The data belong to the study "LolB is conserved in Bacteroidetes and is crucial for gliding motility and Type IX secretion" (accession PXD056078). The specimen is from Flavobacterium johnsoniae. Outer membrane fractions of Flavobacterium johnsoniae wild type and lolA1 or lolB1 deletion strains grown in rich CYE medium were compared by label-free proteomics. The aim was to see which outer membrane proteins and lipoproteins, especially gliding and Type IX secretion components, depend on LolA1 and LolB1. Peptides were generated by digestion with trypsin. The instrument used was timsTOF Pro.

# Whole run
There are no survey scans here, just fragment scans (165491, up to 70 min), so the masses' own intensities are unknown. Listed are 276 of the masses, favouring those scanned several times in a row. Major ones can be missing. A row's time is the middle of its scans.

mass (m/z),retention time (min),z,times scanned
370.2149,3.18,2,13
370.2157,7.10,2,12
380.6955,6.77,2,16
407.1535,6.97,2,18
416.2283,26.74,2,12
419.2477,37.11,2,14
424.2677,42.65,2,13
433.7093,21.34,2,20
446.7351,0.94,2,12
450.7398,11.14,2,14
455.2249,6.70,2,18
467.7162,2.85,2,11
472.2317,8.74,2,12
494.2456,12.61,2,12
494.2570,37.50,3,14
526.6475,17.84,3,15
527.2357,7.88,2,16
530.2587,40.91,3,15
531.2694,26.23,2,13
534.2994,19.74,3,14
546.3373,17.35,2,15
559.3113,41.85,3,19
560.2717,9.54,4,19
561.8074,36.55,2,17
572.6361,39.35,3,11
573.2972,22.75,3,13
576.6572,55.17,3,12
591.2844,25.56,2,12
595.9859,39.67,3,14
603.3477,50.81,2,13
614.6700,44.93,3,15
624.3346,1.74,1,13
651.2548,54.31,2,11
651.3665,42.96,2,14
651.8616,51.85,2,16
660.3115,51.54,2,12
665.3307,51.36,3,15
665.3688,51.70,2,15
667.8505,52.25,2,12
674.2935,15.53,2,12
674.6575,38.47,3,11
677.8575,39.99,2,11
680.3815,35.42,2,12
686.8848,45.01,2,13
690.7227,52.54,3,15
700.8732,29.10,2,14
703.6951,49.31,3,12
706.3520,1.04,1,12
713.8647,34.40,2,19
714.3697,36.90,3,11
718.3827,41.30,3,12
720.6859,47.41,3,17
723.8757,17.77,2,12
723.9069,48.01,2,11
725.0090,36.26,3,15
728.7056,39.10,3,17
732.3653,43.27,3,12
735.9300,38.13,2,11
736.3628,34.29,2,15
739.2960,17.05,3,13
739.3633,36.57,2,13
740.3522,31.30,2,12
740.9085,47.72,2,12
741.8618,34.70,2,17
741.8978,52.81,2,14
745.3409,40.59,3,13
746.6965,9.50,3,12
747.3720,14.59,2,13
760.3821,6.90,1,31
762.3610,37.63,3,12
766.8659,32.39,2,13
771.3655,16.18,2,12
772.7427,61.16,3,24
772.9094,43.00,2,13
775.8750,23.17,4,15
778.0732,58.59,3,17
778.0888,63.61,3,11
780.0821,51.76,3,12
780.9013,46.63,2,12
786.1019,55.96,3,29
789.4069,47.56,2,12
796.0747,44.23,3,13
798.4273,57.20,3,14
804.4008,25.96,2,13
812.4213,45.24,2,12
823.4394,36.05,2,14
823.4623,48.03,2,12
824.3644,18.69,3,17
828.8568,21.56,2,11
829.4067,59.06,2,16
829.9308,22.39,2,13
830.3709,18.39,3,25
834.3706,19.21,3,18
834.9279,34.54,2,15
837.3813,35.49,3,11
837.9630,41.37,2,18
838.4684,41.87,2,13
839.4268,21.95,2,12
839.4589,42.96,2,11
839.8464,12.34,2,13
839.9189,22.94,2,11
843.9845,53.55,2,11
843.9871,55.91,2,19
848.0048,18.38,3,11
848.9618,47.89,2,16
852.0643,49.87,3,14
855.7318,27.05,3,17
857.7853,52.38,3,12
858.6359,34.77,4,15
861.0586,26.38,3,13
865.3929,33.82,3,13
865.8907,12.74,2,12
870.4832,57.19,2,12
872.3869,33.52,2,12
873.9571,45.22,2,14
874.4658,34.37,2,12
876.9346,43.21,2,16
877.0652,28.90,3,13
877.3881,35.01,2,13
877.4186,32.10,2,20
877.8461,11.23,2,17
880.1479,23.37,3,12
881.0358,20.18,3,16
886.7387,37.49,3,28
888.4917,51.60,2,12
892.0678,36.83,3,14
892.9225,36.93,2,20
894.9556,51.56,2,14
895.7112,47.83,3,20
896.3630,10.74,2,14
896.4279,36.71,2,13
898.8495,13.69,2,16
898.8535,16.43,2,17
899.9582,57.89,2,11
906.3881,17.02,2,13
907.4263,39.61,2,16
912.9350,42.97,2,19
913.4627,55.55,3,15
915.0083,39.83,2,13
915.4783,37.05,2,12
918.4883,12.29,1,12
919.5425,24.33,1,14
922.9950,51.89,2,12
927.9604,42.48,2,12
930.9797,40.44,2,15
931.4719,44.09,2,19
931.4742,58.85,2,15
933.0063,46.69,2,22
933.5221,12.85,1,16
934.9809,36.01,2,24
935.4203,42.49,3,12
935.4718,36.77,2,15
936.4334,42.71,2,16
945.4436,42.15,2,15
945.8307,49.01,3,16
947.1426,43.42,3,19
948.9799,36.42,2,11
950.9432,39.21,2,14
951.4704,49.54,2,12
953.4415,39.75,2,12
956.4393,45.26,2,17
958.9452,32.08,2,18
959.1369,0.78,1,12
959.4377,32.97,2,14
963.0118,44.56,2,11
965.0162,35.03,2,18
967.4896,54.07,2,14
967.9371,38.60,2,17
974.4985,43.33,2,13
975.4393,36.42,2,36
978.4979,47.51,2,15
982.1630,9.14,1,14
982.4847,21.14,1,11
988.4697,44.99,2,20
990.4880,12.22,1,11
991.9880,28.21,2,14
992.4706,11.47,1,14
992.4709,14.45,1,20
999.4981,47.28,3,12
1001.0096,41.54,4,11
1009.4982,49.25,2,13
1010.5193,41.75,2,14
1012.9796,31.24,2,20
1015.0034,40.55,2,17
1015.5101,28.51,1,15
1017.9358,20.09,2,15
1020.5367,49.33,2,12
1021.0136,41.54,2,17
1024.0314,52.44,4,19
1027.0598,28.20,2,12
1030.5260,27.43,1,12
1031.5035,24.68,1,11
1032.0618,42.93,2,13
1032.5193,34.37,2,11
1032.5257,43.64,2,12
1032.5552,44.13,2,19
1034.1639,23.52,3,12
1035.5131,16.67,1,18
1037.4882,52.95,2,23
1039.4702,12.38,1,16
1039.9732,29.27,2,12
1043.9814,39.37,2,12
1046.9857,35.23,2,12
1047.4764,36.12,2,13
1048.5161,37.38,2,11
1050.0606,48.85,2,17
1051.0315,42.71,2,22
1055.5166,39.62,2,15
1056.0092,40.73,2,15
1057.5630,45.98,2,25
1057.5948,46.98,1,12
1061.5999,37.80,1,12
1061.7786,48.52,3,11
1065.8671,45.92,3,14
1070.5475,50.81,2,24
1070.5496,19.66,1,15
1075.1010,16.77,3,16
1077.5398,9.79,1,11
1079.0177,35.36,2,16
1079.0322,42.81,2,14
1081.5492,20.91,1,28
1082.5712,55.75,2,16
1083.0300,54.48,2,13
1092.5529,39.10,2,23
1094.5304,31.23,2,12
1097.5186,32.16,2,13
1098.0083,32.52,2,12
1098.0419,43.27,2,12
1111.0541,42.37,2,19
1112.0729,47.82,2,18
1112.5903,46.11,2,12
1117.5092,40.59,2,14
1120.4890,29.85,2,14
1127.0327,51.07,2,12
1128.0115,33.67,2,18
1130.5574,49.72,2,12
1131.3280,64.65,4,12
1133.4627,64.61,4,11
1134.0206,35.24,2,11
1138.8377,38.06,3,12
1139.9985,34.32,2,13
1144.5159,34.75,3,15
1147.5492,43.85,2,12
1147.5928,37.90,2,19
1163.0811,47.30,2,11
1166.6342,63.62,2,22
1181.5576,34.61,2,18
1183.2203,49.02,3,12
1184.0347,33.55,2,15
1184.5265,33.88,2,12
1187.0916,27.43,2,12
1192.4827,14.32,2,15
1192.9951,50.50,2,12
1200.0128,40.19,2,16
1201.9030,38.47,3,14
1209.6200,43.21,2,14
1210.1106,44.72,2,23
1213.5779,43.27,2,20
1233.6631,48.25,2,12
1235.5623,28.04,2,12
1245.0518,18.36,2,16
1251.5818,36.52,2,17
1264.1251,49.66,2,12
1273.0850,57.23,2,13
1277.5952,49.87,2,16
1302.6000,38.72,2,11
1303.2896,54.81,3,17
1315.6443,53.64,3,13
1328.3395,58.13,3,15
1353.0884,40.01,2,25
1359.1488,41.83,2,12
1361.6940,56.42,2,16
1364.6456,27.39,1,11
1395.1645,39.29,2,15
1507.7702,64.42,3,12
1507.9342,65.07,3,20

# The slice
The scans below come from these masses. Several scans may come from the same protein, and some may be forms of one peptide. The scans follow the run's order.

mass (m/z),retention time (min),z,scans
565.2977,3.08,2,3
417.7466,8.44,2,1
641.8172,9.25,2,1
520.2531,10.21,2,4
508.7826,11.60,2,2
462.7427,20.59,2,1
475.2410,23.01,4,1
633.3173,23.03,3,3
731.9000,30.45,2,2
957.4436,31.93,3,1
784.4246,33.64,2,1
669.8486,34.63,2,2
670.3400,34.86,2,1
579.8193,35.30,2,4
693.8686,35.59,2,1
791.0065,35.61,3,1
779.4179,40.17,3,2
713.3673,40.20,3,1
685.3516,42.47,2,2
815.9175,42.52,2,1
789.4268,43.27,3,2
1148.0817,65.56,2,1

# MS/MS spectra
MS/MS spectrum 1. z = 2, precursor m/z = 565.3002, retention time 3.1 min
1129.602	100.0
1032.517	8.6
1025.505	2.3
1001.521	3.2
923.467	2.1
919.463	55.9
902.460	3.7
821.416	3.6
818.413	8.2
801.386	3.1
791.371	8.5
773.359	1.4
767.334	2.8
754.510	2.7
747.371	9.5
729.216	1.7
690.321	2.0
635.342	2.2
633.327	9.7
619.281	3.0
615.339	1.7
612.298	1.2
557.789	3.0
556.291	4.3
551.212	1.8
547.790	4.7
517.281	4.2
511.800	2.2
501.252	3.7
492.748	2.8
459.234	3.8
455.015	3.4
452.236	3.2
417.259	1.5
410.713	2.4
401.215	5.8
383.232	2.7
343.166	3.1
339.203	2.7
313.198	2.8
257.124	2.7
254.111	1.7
Interpretation: PITANDTNRK, 0.99
Explained peaks:
1129.60	precursor
919.46	y8
633.33	y5
747.37	y6
818.41	y7
556.29	precursor-18(2+)
801.39	y7-17
383.23	b4
417.26	y3
612.30	b6

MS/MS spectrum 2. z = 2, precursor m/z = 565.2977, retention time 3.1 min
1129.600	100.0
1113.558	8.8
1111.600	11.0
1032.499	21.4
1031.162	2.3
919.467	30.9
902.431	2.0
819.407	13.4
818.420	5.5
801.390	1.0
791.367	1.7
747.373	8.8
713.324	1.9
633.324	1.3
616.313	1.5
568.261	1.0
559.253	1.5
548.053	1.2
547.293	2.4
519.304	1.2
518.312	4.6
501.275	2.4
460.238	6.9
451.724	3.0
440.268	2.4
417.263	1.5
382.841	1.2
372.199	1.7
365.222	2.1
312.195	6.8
The same precursor as scan 1 and at about the same time. Shared peaks include scan 1's y3, y6, y7 and y8.
Interpretation: PITANDTNRK, 0.99
Explained peaks:
1129.60	precursor
919.47	y8
747.37	y6
460.24	y8(2+)
312.20	b3
818.42	y7
518.31	y4
451.72	y8-17(2+)
501.28	y4-17
365.22	b4-18
902.43	y8-17
616.31	y5-17
417.26	y3
801.39	y7-17

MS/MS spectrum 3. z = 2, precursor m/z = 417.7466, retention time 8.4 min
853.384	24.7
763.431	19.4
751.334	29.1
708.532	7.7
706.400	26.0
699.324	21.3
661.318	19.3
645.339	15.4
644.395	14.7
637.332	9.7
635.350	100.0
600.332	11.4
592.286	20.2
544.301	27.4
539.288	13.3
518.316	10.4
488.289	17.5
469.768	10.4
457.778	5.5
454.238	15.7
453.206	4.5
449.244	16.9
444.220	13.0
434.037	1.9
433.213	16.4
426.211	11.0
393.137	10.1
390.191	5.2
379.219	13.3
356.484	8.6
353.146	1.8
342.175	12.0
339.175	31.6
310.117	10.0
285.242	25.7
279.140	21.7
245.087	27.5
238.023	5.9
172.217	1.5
Interpretation: AKFNQVK, 0.60
Explained peaks:
635.35	y5
763.43	y6
488.29	y4
444.22	b4-17
342.18	int(NQV)

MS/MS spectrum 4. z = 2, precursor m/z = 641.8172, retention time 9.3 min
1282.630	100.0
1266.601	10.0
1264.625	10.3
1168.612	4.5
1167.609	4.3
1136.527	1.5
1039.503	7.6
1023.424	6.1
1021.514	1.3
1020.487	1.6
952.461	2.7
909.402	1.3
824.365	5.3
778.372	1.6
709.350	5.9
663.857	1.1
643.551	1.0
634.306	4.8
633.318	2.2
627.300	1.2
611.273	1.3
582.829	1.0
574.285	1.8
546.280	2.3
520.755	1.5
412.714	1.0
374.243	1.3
Interpretation: DKSKDYGDNIK, 0.99
Explained peaks:
1282.63	precursor
1039.50	y9
1023.42	b9
709.35	y6
824.37	y7
1168.61	y10 13C
1167.61	y10
952.46	y8
546.28	y5
574.29	b5
1136.53	b10
909.40	b8
374.24	y3
1021.51	y9-18

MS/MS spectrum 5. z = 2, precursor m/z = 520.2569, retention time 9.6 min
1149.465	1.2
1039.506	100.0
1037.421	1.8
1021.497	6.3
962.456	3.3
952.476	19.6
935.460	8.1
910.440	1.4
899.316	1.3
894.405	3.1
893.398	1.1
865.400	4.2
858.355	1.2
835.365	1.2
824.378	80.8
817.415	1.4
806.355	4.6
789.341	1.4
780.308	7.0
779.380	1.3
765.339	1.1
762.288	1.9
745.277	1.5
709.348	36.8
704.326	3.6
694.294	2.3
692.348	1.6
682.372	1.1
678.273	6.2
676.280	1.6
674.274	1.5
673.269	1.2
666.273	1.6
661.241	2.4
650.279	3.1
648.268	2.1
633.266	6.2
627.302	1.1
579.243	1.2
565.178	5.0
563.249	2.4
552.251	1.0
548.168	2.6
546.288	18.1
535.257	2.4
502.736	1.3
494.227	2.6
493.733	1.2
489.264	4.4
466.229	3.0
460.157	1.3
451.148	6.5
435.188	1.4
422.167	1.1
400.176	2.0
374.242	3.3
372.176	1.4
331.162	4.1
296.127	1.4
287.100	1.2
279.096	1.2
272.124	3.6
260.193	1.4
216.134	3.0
Relative to scan 4, the neutral mass is about 243.12 Da lighter. Recurring here: scan 4's y3, y5, y6, y7 and y8. Shifted by that mass: scan 4's b5 to 331.16 (b3 here), b8 to 666.27 (b6 here), b9 to 780.31 (b7 here), b10 to 893.40 (b8 here).
Interpretation: SKDYGDNIK, 0.99
Explained peaks:
1039.51	precursor
824.38	y7
709.35	y6
952.48	y8
546.29	y5
935.46	y8-17
780.31	b7
451.15	int(DYGD)
806.36	y7-18
489.26	y4
865.40	a8
331.16	b3
374.24	y3
466.23	a4
216.13	b2
494.23	b4
648.27	b6-18
666.27	b6
260.19	y2
287.10	int(GDN)
279.10	int(DY)
893.40	b8

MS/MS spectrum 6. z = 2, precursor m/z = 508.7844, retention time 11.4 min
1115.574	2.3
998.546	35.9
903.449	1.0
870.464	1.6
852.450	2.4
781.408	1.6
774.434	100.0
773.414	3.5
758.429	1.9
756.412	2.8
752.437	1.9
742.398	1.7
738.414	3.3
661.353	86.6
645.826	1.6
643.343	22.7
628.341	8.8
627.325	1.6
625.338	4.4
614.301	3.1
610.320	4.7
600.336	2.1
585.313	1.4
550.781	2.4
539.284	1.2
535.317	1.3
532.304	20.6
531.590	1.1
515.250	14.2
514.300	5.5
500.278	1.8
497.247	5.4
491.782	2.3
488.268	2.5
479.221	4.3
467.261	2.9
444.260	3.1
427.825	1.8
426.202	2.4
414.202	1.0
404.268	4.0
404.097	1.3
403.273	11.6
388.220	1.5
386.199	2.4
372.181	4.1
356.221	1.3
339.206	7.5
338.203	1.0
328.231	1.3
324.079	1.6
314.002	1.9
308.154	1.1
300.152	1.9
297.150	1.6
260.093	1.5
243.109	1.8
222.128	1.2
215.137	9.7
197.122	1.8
Interpretation: EIIEEGKAK, 0.99
Explained peaks:
774.43	y7
661.35	y6
643.34	y6-18
532.30	y5
403.27	y4
215.14	a2
514.30	y5-18
444.26	y8(2+)
614.30	b5
756.41	y7-18
852.45	b8-18
500.28	precursor-17(2+)
781.41	b7-18
870.46	b8
356.22	b3
338.20	b3-18

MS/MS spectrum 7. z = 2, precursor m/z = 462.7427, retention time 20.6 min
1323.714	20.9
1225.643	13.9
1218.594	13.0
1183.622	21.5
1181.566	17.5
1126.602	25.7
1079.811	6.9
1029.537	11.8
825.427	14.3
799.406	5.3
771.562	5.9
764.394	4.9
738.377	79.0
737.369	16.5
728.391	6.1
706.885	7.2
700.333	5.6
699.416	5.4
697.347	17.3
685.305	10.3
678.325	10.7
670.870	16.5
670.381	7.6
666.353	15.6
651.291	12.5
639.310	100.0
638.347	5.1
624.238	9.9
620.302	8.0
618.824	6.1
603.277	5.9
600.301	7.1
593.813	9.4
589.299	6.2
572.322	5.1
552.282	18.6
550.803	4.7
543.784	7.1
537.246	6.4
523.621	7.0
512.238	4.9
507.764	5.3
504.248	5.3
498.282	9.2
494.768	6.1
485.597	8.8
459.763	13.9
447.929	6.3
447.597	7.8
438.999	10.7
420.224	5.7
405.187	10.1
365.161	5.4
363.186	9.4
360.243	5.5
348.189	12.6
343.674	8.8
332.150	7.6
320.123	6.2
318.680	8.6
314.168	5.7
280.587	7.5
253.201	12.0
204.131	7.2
Interpretation: SVVSGFSGGK, 0.99
Explained peaks:
639.31	y7
738.38	y8
552.28	y6
348.19	y4
204.13	y2

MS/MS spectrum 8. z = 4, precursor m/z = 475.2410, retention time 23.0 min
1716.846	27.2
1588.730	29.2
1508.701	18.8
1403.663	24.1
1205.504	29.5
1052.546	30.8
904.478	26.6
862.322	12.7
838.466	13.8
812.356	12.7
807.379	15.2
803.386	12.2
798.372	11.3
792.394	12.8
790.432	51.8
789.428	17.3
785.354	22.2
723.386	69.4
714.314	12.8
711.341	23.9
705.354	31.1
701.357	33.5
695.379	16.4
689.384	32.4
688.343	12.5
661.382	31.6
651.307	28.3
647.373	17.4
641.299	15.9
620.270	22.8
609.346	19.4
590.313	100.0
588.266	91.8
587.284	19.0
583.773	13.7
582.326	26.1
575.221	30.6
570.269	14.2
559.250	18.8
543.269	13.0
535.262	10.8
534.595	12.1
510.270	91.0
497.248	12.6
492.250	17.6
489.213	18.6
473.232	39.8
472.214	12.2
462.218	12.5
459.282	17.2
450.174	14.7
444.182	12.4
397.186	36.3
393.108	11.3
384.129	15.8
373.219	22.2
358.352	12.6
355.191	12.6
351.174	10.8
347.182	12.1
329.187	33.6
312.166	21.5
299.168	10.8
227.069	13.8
Interpretation: FNQVKDDFNTVKDEAK, 0.90
Explained peaks:
590.31	y5
790.43	y7
329.19	y3-18
689.38	y6
705.35	y12(2+)
904.48	y8
489.21	b8-17(2+)
641.30	y11(2+)
462.22	y4
472.21	b4-17

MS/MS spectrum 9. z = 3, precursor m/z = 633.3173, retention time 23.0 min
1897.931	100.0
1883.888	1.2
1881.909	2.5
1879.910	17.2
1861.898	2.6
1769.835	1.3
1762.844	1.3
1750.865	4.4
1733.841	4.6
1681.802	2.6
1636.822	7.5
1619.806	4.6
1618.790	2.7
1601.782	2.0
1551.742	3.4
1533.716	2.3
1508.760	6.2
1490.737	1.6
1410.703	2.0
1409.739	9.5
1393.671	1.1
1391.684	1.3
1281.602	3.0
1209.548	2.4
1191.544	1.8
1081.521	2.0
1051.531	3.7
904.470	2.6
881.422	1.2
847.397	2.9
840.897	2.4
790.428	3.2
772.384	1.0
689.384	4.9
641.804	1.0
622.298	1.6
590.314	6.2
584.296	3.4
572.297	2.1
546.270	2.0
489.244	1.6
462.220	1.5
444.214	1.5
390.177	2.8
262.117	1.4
Same neutral mass as scan 8, at another charge and at about the same time. Shared peaks include scan 8's y4, y5, y6, y7 and y8.
Interpretation: FNQVKDDFNTVKDEAK, 0.99
Explained peaks:
1897.93	precursor
1636.82	y14
590.31	y5
1508.76	y13
689.38	y6
1733.84	b15-18
1619.81	y14-17
1750.87	y15
1051.53	y9
1551.74	b13
790.43	y7
1281.60	y11
847.40	b7
390.18	b3
1618.79	y14-18
904.47	y8
840.90	b14(2+)
1209.55	b10
1533.72	b13-18
572.30	y5-18
1191.54	b10-18
1490.74	y13-18
489.24	b4
444.21	y4-18
462.22	y4
262.12	b2
1391.68	y12-18

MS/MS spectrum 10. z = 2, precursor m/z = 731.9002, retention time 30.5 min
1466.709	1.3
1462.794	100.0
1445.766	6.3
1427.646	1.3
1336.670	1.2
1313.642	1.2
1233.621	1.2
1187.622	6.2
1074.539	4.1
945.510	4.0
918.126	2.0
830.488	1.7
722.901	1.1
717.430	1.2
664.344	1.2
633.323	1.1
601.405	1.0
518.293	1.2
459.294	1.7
Interpretation: KFIEDNDTVIIR, 0.90
Explained peaks:
1462.79	precursor
1187.62	y10
1074.54	y9
945.51	y8
830.49	y7
518.29	b4
722.90	precursor-18(2+)
633.32	b5
601.41	y5

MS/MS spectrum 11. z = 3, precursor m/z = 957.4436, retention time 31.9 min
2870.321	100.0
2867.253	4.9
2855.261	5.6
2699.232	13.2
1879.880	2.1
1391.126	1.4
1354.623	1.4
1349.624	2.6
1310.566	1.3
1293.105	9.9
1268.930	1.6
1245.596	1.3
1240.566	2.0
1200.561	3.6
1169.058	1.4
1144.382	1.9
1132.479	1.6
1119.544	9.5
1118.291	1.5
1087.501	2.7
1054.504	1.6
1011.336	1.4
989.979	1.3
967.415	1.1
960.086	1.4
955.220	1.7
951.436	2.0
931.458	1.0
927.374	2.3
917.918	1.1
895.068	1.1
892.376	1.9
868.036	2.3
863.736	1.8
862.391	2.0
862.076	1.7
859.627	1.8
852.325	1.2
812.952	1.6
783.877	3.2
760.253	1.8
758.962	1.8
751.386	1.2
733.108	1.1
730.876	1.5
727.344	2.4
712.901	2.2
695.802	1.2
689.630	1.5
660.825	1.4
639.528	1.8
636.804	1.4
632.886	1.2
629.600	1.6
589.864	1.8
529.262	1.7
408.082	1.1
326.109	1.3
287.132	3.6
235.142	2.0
Interpretation: TANPSYEEVC[Carbamidomethyl]TGTTGHAEVVQITYDK, 0.90
Explained peaks:
2870.32	precursor
287.13	b3
1200.56	y21(2+)
1349.62	y24(2+)
1879.88	y17
951.44	precursor-18(3+)
892.38	b8
862.08	y23(3+)
1054.50	y19(2+)
730.88	y13(2+)
989.98	y18(2+)
931.46	y17-18(2+)

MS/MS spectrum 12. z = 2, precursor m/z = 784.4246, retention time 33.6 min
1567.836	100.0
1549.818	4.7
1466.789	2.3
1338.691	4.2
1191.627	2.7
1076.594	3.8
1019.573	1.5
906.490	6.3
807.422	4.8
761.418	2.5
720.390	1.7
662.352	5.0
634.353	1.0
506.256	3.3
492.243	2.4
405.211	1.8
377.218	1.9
Interpretation: TKFDGIVSTITSNGK, 0.99
Explained peaks:
1567.84	precursor
906.49	y9
662.35	b6
807.42	y8
1338.69	y13
1076.59	y11
506.26	y5
1191.63	y12
761.42	b7
492.24	b4
1466.79	y14
377.22	b3
405.21	y4
720.39	y7
1019.57	y10
634.35	a6

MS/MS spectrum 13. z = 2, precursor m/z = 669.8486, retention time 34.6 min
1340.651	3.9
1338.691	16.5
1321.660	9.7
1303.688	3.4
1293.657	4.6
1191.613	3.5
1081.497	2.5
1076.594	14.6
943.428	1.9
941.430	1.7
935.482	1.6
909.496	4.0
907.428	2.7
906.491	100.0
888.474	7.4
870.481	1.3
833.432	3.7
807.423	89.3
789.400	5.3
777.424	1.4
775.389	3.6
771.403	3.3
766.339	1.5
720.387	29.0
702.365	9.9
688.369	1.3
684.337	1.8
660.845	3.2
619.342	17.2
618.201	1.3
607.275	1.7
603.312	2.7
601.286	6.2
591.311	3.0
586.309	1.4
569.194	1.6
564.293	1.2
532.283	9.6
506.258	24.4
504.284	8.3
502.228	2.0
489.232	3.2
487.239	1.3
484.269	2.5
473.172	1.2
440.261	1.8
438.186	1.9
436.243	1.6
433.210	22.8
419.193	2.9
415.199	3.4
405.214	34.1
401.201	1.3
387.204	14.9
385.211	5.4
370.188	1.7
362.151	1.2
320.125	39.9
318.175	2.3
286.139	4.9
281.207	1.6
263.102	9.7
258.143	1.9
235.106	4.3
Relative to scan 12, the neutral mass is about 229.15 Da lighter. The peaks in common include that scan's y4, y5, y7, y8, y9, y11 and y12. Shifted by that mass: that scan's b6 to 433.21 (b4 here).
Interpretation: FDGIVSTITSNGK, 0.99
Explained peaks:
906.49	y9
807.42	y8
320.13	b3
405.21	y4
720.39	y7
506.26	y5
433.21	b4
619.34	y6
1338.69	precursor
387.20	y4-18
1076.59	y11
702.37	y7-18
263.10	b2
532.28	b5
504.28	a5
888.47	y9-18
385.21	int(DGIV)
789.40	y8-18
286.14	int(DGI)
235.11	a2
833.43	b8
1191.61	y12
415.20	b4-18
489.23	y5-17
660.85	precursor-18(2+)
318.18	y3

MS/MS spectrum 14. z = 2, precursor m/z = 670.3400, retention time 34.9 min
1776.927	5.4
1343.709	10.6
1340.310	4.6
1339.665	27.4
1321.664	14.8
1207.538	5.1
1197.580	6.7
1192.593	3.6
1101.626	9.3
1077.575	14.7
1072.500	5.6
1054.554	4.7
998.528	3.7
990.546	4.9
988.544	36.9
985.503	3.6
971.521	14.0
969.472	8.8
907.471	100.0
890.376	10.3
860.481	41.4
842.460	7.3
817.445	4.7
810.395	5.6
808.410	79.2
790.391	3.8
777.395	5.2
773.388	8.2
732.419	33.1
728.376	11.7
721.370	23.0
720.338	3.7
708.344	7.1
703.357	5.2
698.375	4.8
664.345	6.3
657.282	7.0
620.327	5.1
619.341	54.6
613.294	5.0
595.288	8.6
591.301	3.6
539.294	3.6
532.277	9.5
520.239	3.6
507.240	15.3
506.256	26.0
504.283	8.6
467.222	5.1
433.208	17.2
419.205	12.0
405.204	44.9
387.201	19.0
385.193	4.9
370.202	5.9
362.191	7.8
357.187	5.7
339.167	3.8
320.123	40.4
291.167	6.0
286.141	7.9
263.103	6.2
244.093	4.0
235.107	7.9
Interpretation: unidentified

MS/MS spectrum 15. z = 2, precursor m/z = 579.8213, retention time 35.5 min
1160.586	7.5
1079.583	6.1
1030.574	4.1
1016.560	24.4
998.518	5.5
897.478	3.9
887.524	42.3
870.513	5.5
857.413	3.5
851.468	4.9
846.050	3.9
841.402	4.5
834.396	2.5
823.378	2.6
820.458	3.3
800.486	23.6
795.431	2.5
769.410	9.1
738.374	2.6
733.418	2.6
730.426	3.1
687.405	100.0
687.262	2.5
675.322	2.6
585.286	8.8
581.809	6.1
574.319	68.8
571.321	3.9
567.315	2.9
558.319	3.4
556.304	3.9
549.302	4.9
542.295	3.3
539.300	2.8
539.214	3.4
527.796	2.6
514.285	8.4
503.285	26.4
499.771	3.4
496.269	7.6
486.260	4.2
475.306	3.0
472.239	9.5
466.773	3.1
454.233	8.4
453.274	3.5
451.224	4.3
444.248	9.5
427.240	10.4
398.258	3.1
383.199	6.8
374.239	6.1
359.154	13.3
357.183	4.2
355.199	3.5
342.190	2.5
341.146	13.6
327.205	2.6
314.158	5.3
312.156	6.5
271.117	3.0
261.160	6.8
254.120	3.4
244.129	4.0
Interpretation: AAESIIAELNK, 0.99
Explained peaks:
687.41	y6
574.32	y5
887.52	y8
503.29	y4
1016.56	y9
800.49	y7
341.15	b4-18
359.15	b4
472.24	b5
444.25	a5
454.23	b5-18
261.16	y2
374.24	y3
486.26	y4-17
244.13	a3
556.30	y5-18
499.77	y9-18(2+)
567.32	b6-18

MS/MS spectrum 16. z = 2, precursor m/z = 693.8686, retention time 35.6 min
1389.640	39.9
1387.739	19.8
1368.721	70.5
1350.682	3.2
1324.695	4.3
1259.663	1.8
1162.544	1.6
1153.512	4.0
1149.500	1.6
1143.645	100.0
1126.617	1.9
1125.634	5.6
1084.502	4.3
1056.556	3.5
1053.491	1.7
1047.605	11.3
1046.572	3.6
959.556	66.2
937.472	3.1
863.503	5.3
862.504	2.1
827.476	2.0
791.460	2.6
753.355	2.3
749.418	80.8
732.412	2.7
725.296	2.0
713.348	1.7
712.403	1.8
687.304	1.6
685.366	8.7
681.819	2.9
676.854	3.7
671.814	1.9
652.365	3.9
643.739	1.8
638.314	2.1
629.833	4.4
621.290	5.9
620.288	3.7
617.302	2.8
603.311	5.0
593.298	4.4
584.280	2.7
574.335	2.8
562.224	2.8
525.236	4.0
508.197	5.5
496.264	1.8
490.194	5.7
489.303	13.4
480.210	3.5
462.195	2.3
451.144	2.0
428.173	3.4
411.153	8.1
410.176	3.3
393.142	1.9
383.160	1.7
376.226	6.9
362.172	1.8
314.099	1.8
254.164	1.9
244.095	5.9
Interpretation: QDPSPLPYLQTK, 0.99
Explained peaks:
1143.65	y10
749.42	y6
959.56	y8
489.30	y4
685.37	precursor-17(2+)
411.15	b4-17
376.23	y3
621.29	b6-17
244.10	b2
1125.63	y10-18
508.20	b5-17
603.31	int(PYLQT)
629.83	y11(2+)
525.24	b5
652.37	y5
1046.57	y9
428.17	b4
638.31	b6
862.50	y7
1126.62	y10-17
712.40	int(PLPYLQ)

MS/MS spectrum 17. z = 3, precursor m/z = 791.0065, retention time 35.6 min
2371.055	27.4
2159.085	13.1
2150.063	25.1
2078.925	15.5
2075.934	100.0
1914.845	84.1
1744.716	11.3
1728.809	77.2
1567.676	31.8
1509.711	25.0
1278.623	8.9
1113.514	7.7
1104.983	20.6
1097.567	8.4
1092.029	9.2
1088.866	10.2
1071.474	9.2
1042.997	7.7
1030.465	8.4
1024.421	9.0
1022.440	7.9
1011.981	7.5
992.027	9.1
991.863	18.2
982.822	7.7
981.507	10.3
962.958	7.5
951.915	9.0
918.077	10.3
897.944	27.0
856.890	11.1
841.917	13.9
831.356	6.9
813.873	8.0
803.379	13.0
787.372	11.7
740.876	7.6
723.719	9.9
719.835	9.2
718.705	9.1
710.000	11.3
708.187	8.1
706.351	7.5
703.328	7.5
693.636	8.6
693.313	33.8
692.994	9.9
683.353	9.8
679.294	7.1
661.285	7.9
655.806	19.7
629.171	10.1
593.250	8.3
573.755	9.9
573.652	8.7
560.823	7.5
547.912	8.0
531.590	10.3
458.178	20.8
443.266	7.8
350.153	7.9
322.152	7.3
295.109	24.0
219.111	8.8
Interpretation: YMYWSMAQQLTHHTSNGC[Carbamidomethyl]R, 0.90
Explained peaks:
1509.71	y13
295.11	b2
458.18	b3
655.81	y11(2+)
719.84	y12(2+)
1030.47	y17-17(2+)
593.25	y5
831.36	y7

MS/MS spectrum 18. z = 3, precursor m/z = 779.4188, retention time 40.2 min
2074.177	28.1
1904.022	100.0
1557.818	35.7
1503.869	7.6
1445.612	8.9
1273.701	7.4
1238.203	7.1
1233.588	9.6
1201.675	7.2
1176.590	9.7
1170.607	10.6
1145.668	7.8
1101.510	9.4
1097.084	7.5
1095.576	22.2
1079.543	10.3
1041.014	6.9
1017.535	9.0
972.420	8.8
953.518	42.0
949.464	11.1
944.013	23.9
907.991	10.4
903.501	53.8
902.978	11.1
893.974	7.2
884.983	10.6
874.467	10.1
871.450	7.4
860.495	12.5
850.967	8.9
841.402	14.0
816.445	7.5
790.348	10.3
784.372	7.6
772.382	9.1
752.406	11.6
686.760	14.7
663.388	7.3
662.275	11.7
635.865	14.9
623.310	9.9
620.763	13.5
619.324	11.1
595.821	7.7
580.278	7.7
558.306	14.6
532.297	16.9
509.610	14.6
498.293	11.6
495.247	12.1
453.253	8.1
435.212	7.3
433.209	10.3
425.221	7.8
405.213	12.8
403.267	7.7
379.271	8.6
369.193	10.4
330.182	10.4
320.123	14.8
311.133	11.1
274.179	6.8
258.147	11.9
Compared with scan 13, this peptide measures about 997.55 Da heavier. Shared peaks include scan 13's b3 and b4. Shifted by that mass: scan 13's y9 to 1904.02 (y18 here), y11 to 2074.18 (y20 here).
Interpretation: FDGIVSTITSNGKEIIEEGKAK, 0.90
Explained peaks:
1904.02	y18
2074.18	y20
944.01	y18-17(2+)
1095.58	b21(2+)
320.12	b3
405.21	a4
258.15	y5-17(2+)
752.41	y14(2+)
902.98	b17(2+)
433.21	b4
850.97	y16-17(2+)
403.27	y4
893.97	b17-18(2+)
1201.68	y11

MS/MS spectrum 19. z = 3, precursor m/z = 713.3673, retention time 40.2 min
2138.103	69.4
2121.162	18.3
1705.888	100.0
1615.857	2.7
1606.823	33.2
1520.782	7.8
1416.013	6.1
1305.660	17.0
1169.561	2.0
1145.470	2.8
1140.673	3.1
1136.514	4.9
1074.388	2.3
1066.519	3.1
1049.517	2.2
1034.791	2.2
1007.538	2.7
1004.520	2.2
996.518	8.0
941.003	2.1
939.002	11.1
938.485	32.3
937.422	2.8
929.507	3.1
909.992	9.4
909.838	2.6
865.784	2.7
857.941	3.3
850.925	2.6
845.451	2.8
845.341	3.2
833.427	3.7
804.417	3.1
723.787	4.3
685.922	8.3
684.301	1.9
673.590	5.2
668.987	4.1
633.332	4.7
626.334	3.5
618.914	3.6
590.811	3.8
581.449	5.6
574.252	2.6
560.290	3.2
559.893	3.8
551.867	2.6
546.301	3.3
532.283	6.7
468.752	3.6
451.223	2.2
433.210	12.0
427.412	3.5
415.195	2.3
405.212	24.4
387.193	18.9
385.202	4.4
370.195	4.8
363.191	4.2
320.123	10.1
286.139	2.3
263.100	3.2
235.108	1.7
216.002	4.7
Interpretation: FDGIVSTITSN[Deamidated]GKEIIEEGK, 0.50
Explained peaks:
1705.89	y16
2138.10	precursor
1606.82	y15
938.49	y18(2+)
405.21	a4
1305.66	y12
433.21	b4
320.12	b3
909.99	y17(2+)
532.28	b5
833.43	b8
263.10	b2
929.51	y18-18(2+)
415.20	b4-18
286.14	int(DGI)
235.11	a2

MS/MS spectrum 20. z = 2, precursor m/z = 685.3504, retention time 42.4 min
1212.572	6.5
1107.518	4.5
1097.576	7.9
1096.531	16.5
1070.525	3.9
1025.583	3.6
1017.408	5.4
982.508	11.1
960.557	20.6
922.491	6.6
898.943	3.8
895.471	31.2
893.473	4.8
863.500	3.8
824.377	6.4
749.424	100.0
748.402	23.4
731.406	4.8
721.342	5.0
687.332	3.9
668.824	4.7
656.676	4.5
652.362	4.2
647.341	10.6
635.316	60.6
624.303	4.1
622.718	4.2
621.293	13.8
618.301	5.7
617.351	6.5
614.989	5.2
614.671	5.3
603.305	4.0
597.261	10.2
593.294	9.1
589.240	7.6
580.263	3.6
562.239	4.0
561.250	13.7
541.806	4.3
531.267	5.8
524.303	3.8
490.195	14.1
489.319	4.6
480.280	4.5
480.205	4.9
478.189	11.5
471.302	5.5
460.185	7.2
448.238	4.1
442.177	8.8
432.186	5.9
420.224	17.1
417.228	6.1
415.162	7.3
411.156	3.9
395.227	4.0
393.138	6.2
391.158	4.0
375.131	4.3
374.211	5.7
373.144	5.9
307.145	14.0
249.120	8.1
Against scan 16, the neutral mass is about 17.04 Da lighter. Recurring here: scan 16's y5 and y6. Moved by the same mass: scan 16's b6 to 621.29.
Interpretation: [Gln->pyro-Glu]-QDPSPLPYLQTK, 0.90
Explained peaks:
749.42	y6
490.20	b5-18
621.29	b6
593.29	a6
393.14	b4-18
374.21	int(LPY)
471.30	y4-18
731.41	y6-18
480.28	y8(2+)
652.36	y5
411.16	b4

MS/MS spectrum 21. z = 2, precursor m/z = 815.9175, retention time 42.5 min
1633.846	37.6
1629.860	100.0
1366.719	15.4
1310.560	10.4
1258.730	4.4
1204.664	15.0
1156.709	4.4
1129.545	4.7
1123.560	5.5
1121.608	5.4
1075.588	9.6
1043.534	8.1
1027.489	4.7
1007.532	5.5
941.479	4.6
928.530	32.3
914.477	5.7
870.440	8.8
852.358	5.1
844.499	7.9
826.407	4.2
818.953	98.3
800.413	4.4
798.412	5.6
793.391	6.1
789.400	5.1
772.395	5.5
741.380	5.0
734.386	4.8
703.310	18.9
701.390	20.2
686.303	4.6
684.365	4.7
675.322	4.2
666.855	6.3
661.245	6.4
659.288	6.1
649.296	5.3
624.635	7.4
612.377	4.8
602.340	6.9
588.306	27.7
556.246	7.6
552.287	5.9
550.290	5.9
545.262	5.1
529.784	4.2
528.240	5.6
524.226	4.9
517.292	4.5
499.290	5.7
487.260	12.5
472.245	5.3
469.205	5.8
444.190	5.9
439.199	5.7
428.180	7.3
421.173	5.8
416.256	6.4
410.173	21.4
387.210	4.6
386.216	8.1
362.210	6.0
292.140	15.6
Interpretation: YTYQFLNLTTNPR, 0.99
Explained peaks:
928.53	y8
588.31	y5
410.17	b3-18
701.39	y6
703.31	b5
1366.72	y11
487.26	y4
1075.59	y9
1043.53	b8
386.22	y3
556.25	b4
428.18	b3
552.29	int(YQFL)
439.20	int(YQF)
798.41	y7-17
734.39	y12(2+)
684.37	y6-17
529.78	y9-17(2+)

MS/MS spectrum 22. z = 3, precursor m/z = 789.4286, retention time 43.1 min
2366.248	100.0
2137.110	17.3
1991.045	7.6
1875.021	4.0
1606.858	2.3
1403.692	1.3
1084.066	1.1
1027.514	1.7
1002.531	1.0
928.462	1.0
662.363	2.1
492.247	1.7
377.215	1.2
Against scan 12, this peptide measures about 798.43 Da heavier. Shared peaks include scan 12's b3, b4 and b6. Moved by the same mass: that scan's y11 to 1875.02 (y18 here), y13 to 2137.11 (y20 here).
Interpretation: TKFDGIVSTITSNGKEIIEEGK, 0.60
Explained peaks:
2366.25	precursor
2137.11	y20
1875.02	y18
662.36	b6
492.25	b4
1403.69	b14-18
377.22	b3
1002.53	y9

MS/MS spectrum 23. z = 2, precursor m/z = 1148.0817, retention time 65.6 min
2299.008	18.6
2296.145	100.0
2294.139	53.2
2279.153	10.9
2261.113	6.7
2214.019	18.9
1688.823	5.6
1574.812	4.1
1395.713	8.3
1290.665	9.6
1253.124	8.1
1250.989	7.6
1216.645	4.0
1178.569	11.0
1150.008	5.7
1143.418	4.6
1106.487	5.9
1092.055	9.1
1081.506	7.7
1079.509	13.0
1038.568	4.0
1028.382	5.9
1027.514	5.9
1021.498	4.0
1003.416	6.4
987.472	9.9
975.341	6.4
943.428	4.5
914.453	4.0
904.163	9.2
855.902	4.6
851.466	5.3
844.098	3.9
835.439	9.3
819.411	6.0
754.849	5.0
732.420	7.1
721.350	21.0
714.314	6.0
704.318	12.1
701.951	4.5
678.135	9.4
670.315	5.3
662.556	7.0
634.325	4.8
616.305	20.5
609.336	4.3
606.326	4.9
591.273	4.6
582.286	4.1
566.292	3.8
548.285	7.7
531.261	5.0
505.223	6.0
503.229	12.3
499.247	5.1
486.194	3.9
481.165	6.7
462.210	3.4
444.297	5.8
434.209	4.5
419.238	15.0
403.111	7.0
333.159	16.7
Interpretation: NFATSISPWIVTMDALEPFR, 0.90
Explained peaks:
721.35	b7
616.31	b6-18
333.16	b3
419.24	y3
1079.51	y9
503.23	b5-18
704.32	b7-17
1178.57	y10
987.47	b9-17
548.29	y4
531.26	y4-17
606.33	a6
634.33	b6
434.21	b4
1574.81	y13
1216.65	b11

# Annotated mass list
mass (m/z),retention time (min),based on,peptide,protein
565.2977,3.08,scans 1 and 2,PITANDTNRK,fumarylacetoacetase (A0A1M6V0W7)
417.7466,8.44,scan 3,AKFNQVK (uncertain),"Gas vesicle protein (A5FHH2), if the peptide is right"
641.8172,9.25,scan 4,DKSKDYGDNIK,Gas vesicle protein (A5FHH2)
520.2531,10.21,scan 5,SKDYGDNIK,Gas vesicle protein (A5FHH2)
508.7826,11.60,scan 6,EIIEEGKAK,Gas vesicle protein (A5FHH2)
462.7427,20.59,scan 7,SVVSGFSGGK,msrA
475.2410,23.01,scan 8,FNQVKDDFNTVKDEAK,Gas vesicle protein (A5FHH2)
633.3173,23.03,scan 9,FNQVKDDFNTVKDEAK,Gas vesicle protein (A5FHH2)
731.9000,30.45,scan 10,KFIEDNDTVIIR,fumarylacetoacetase (A0A1M6V0W7)
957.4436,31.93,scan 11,TANPSYEEVC[Carbamidomethyl]TGTTGHAEVVQITYDK,msrA
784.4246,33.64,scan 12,TKFDGIVSTITSNGK,Gas vesicle protein (A5FHH2)
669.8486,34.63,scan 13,FDGIVSTITSNGK,Gas vesicle protein (A5FHH2)
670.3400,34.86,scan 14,no label,-
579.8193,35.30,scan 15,AAESIIAELNK,msrA
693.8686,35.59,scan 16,QDPSPLPYLQTK,fumarylacetoacetase (A0A1M6V0W7)
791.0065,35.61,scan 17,YMYWSMAQQLTHHTSNGC[Carbamidomethyl]R,fumarylacetoacetase (A0A1M6V0W7)
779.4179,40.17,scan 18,FDGIVSTITSNGKEIIEEGKAK,Gas vesicle protein (A5FHH2)
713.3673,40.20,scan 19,FDGIVSTITSN[Deamidated]GKEIIEEGK (only a guess),"Gas vesicle protein (A5FHH2), if the peptide is right"
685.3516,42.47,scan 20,[Gln->pyro-Glu]-QDPSPLPYLQTK,fumarylacetoacetase (A0A1M6V0W7)
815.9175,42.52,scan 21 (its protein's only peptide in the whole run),YTYQFLNLTTNPR,Penicillin-binding protein (A0A1M5V1Z4) (rests on one peptide)
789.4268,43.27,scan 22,TKFDGIVSTITSNGKEIIEEGK (uncertain),"Gas vesicle protein (A5FHH2), if the peptide is right"
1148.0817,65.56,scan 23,NFATSISPWIVTMDALEPFR,fumarylacetoacetase (A0A1M6V0W7)

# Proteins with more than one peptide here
- Scans 1, 2, 10, 16, 17, 20 and 23: 5 peptides of fumarylacetoacetase (SAMN05444388_104173, A0A1M6V0W7). These scans cover residues 2-11, 263-282, 288-299, 329-347 and 390-401 of its 427 residues.
- Scans 4, 5, 6, 8, 9, 12, 13 and 18: 7 peptides of Gas vesicle protein (Fjoh_2313, A5FHH2). These scans cover residues 38-88 of its 94 residues. Scans 3, 19 and 22 may belong here too.
- Scans 7, 11 and 15: 3 peptides of Peptide methionine sulfoxide reductase MsrA (msrA, A5FNB2). These scans cover residues 50-85 and 131-141 of its 201 residues.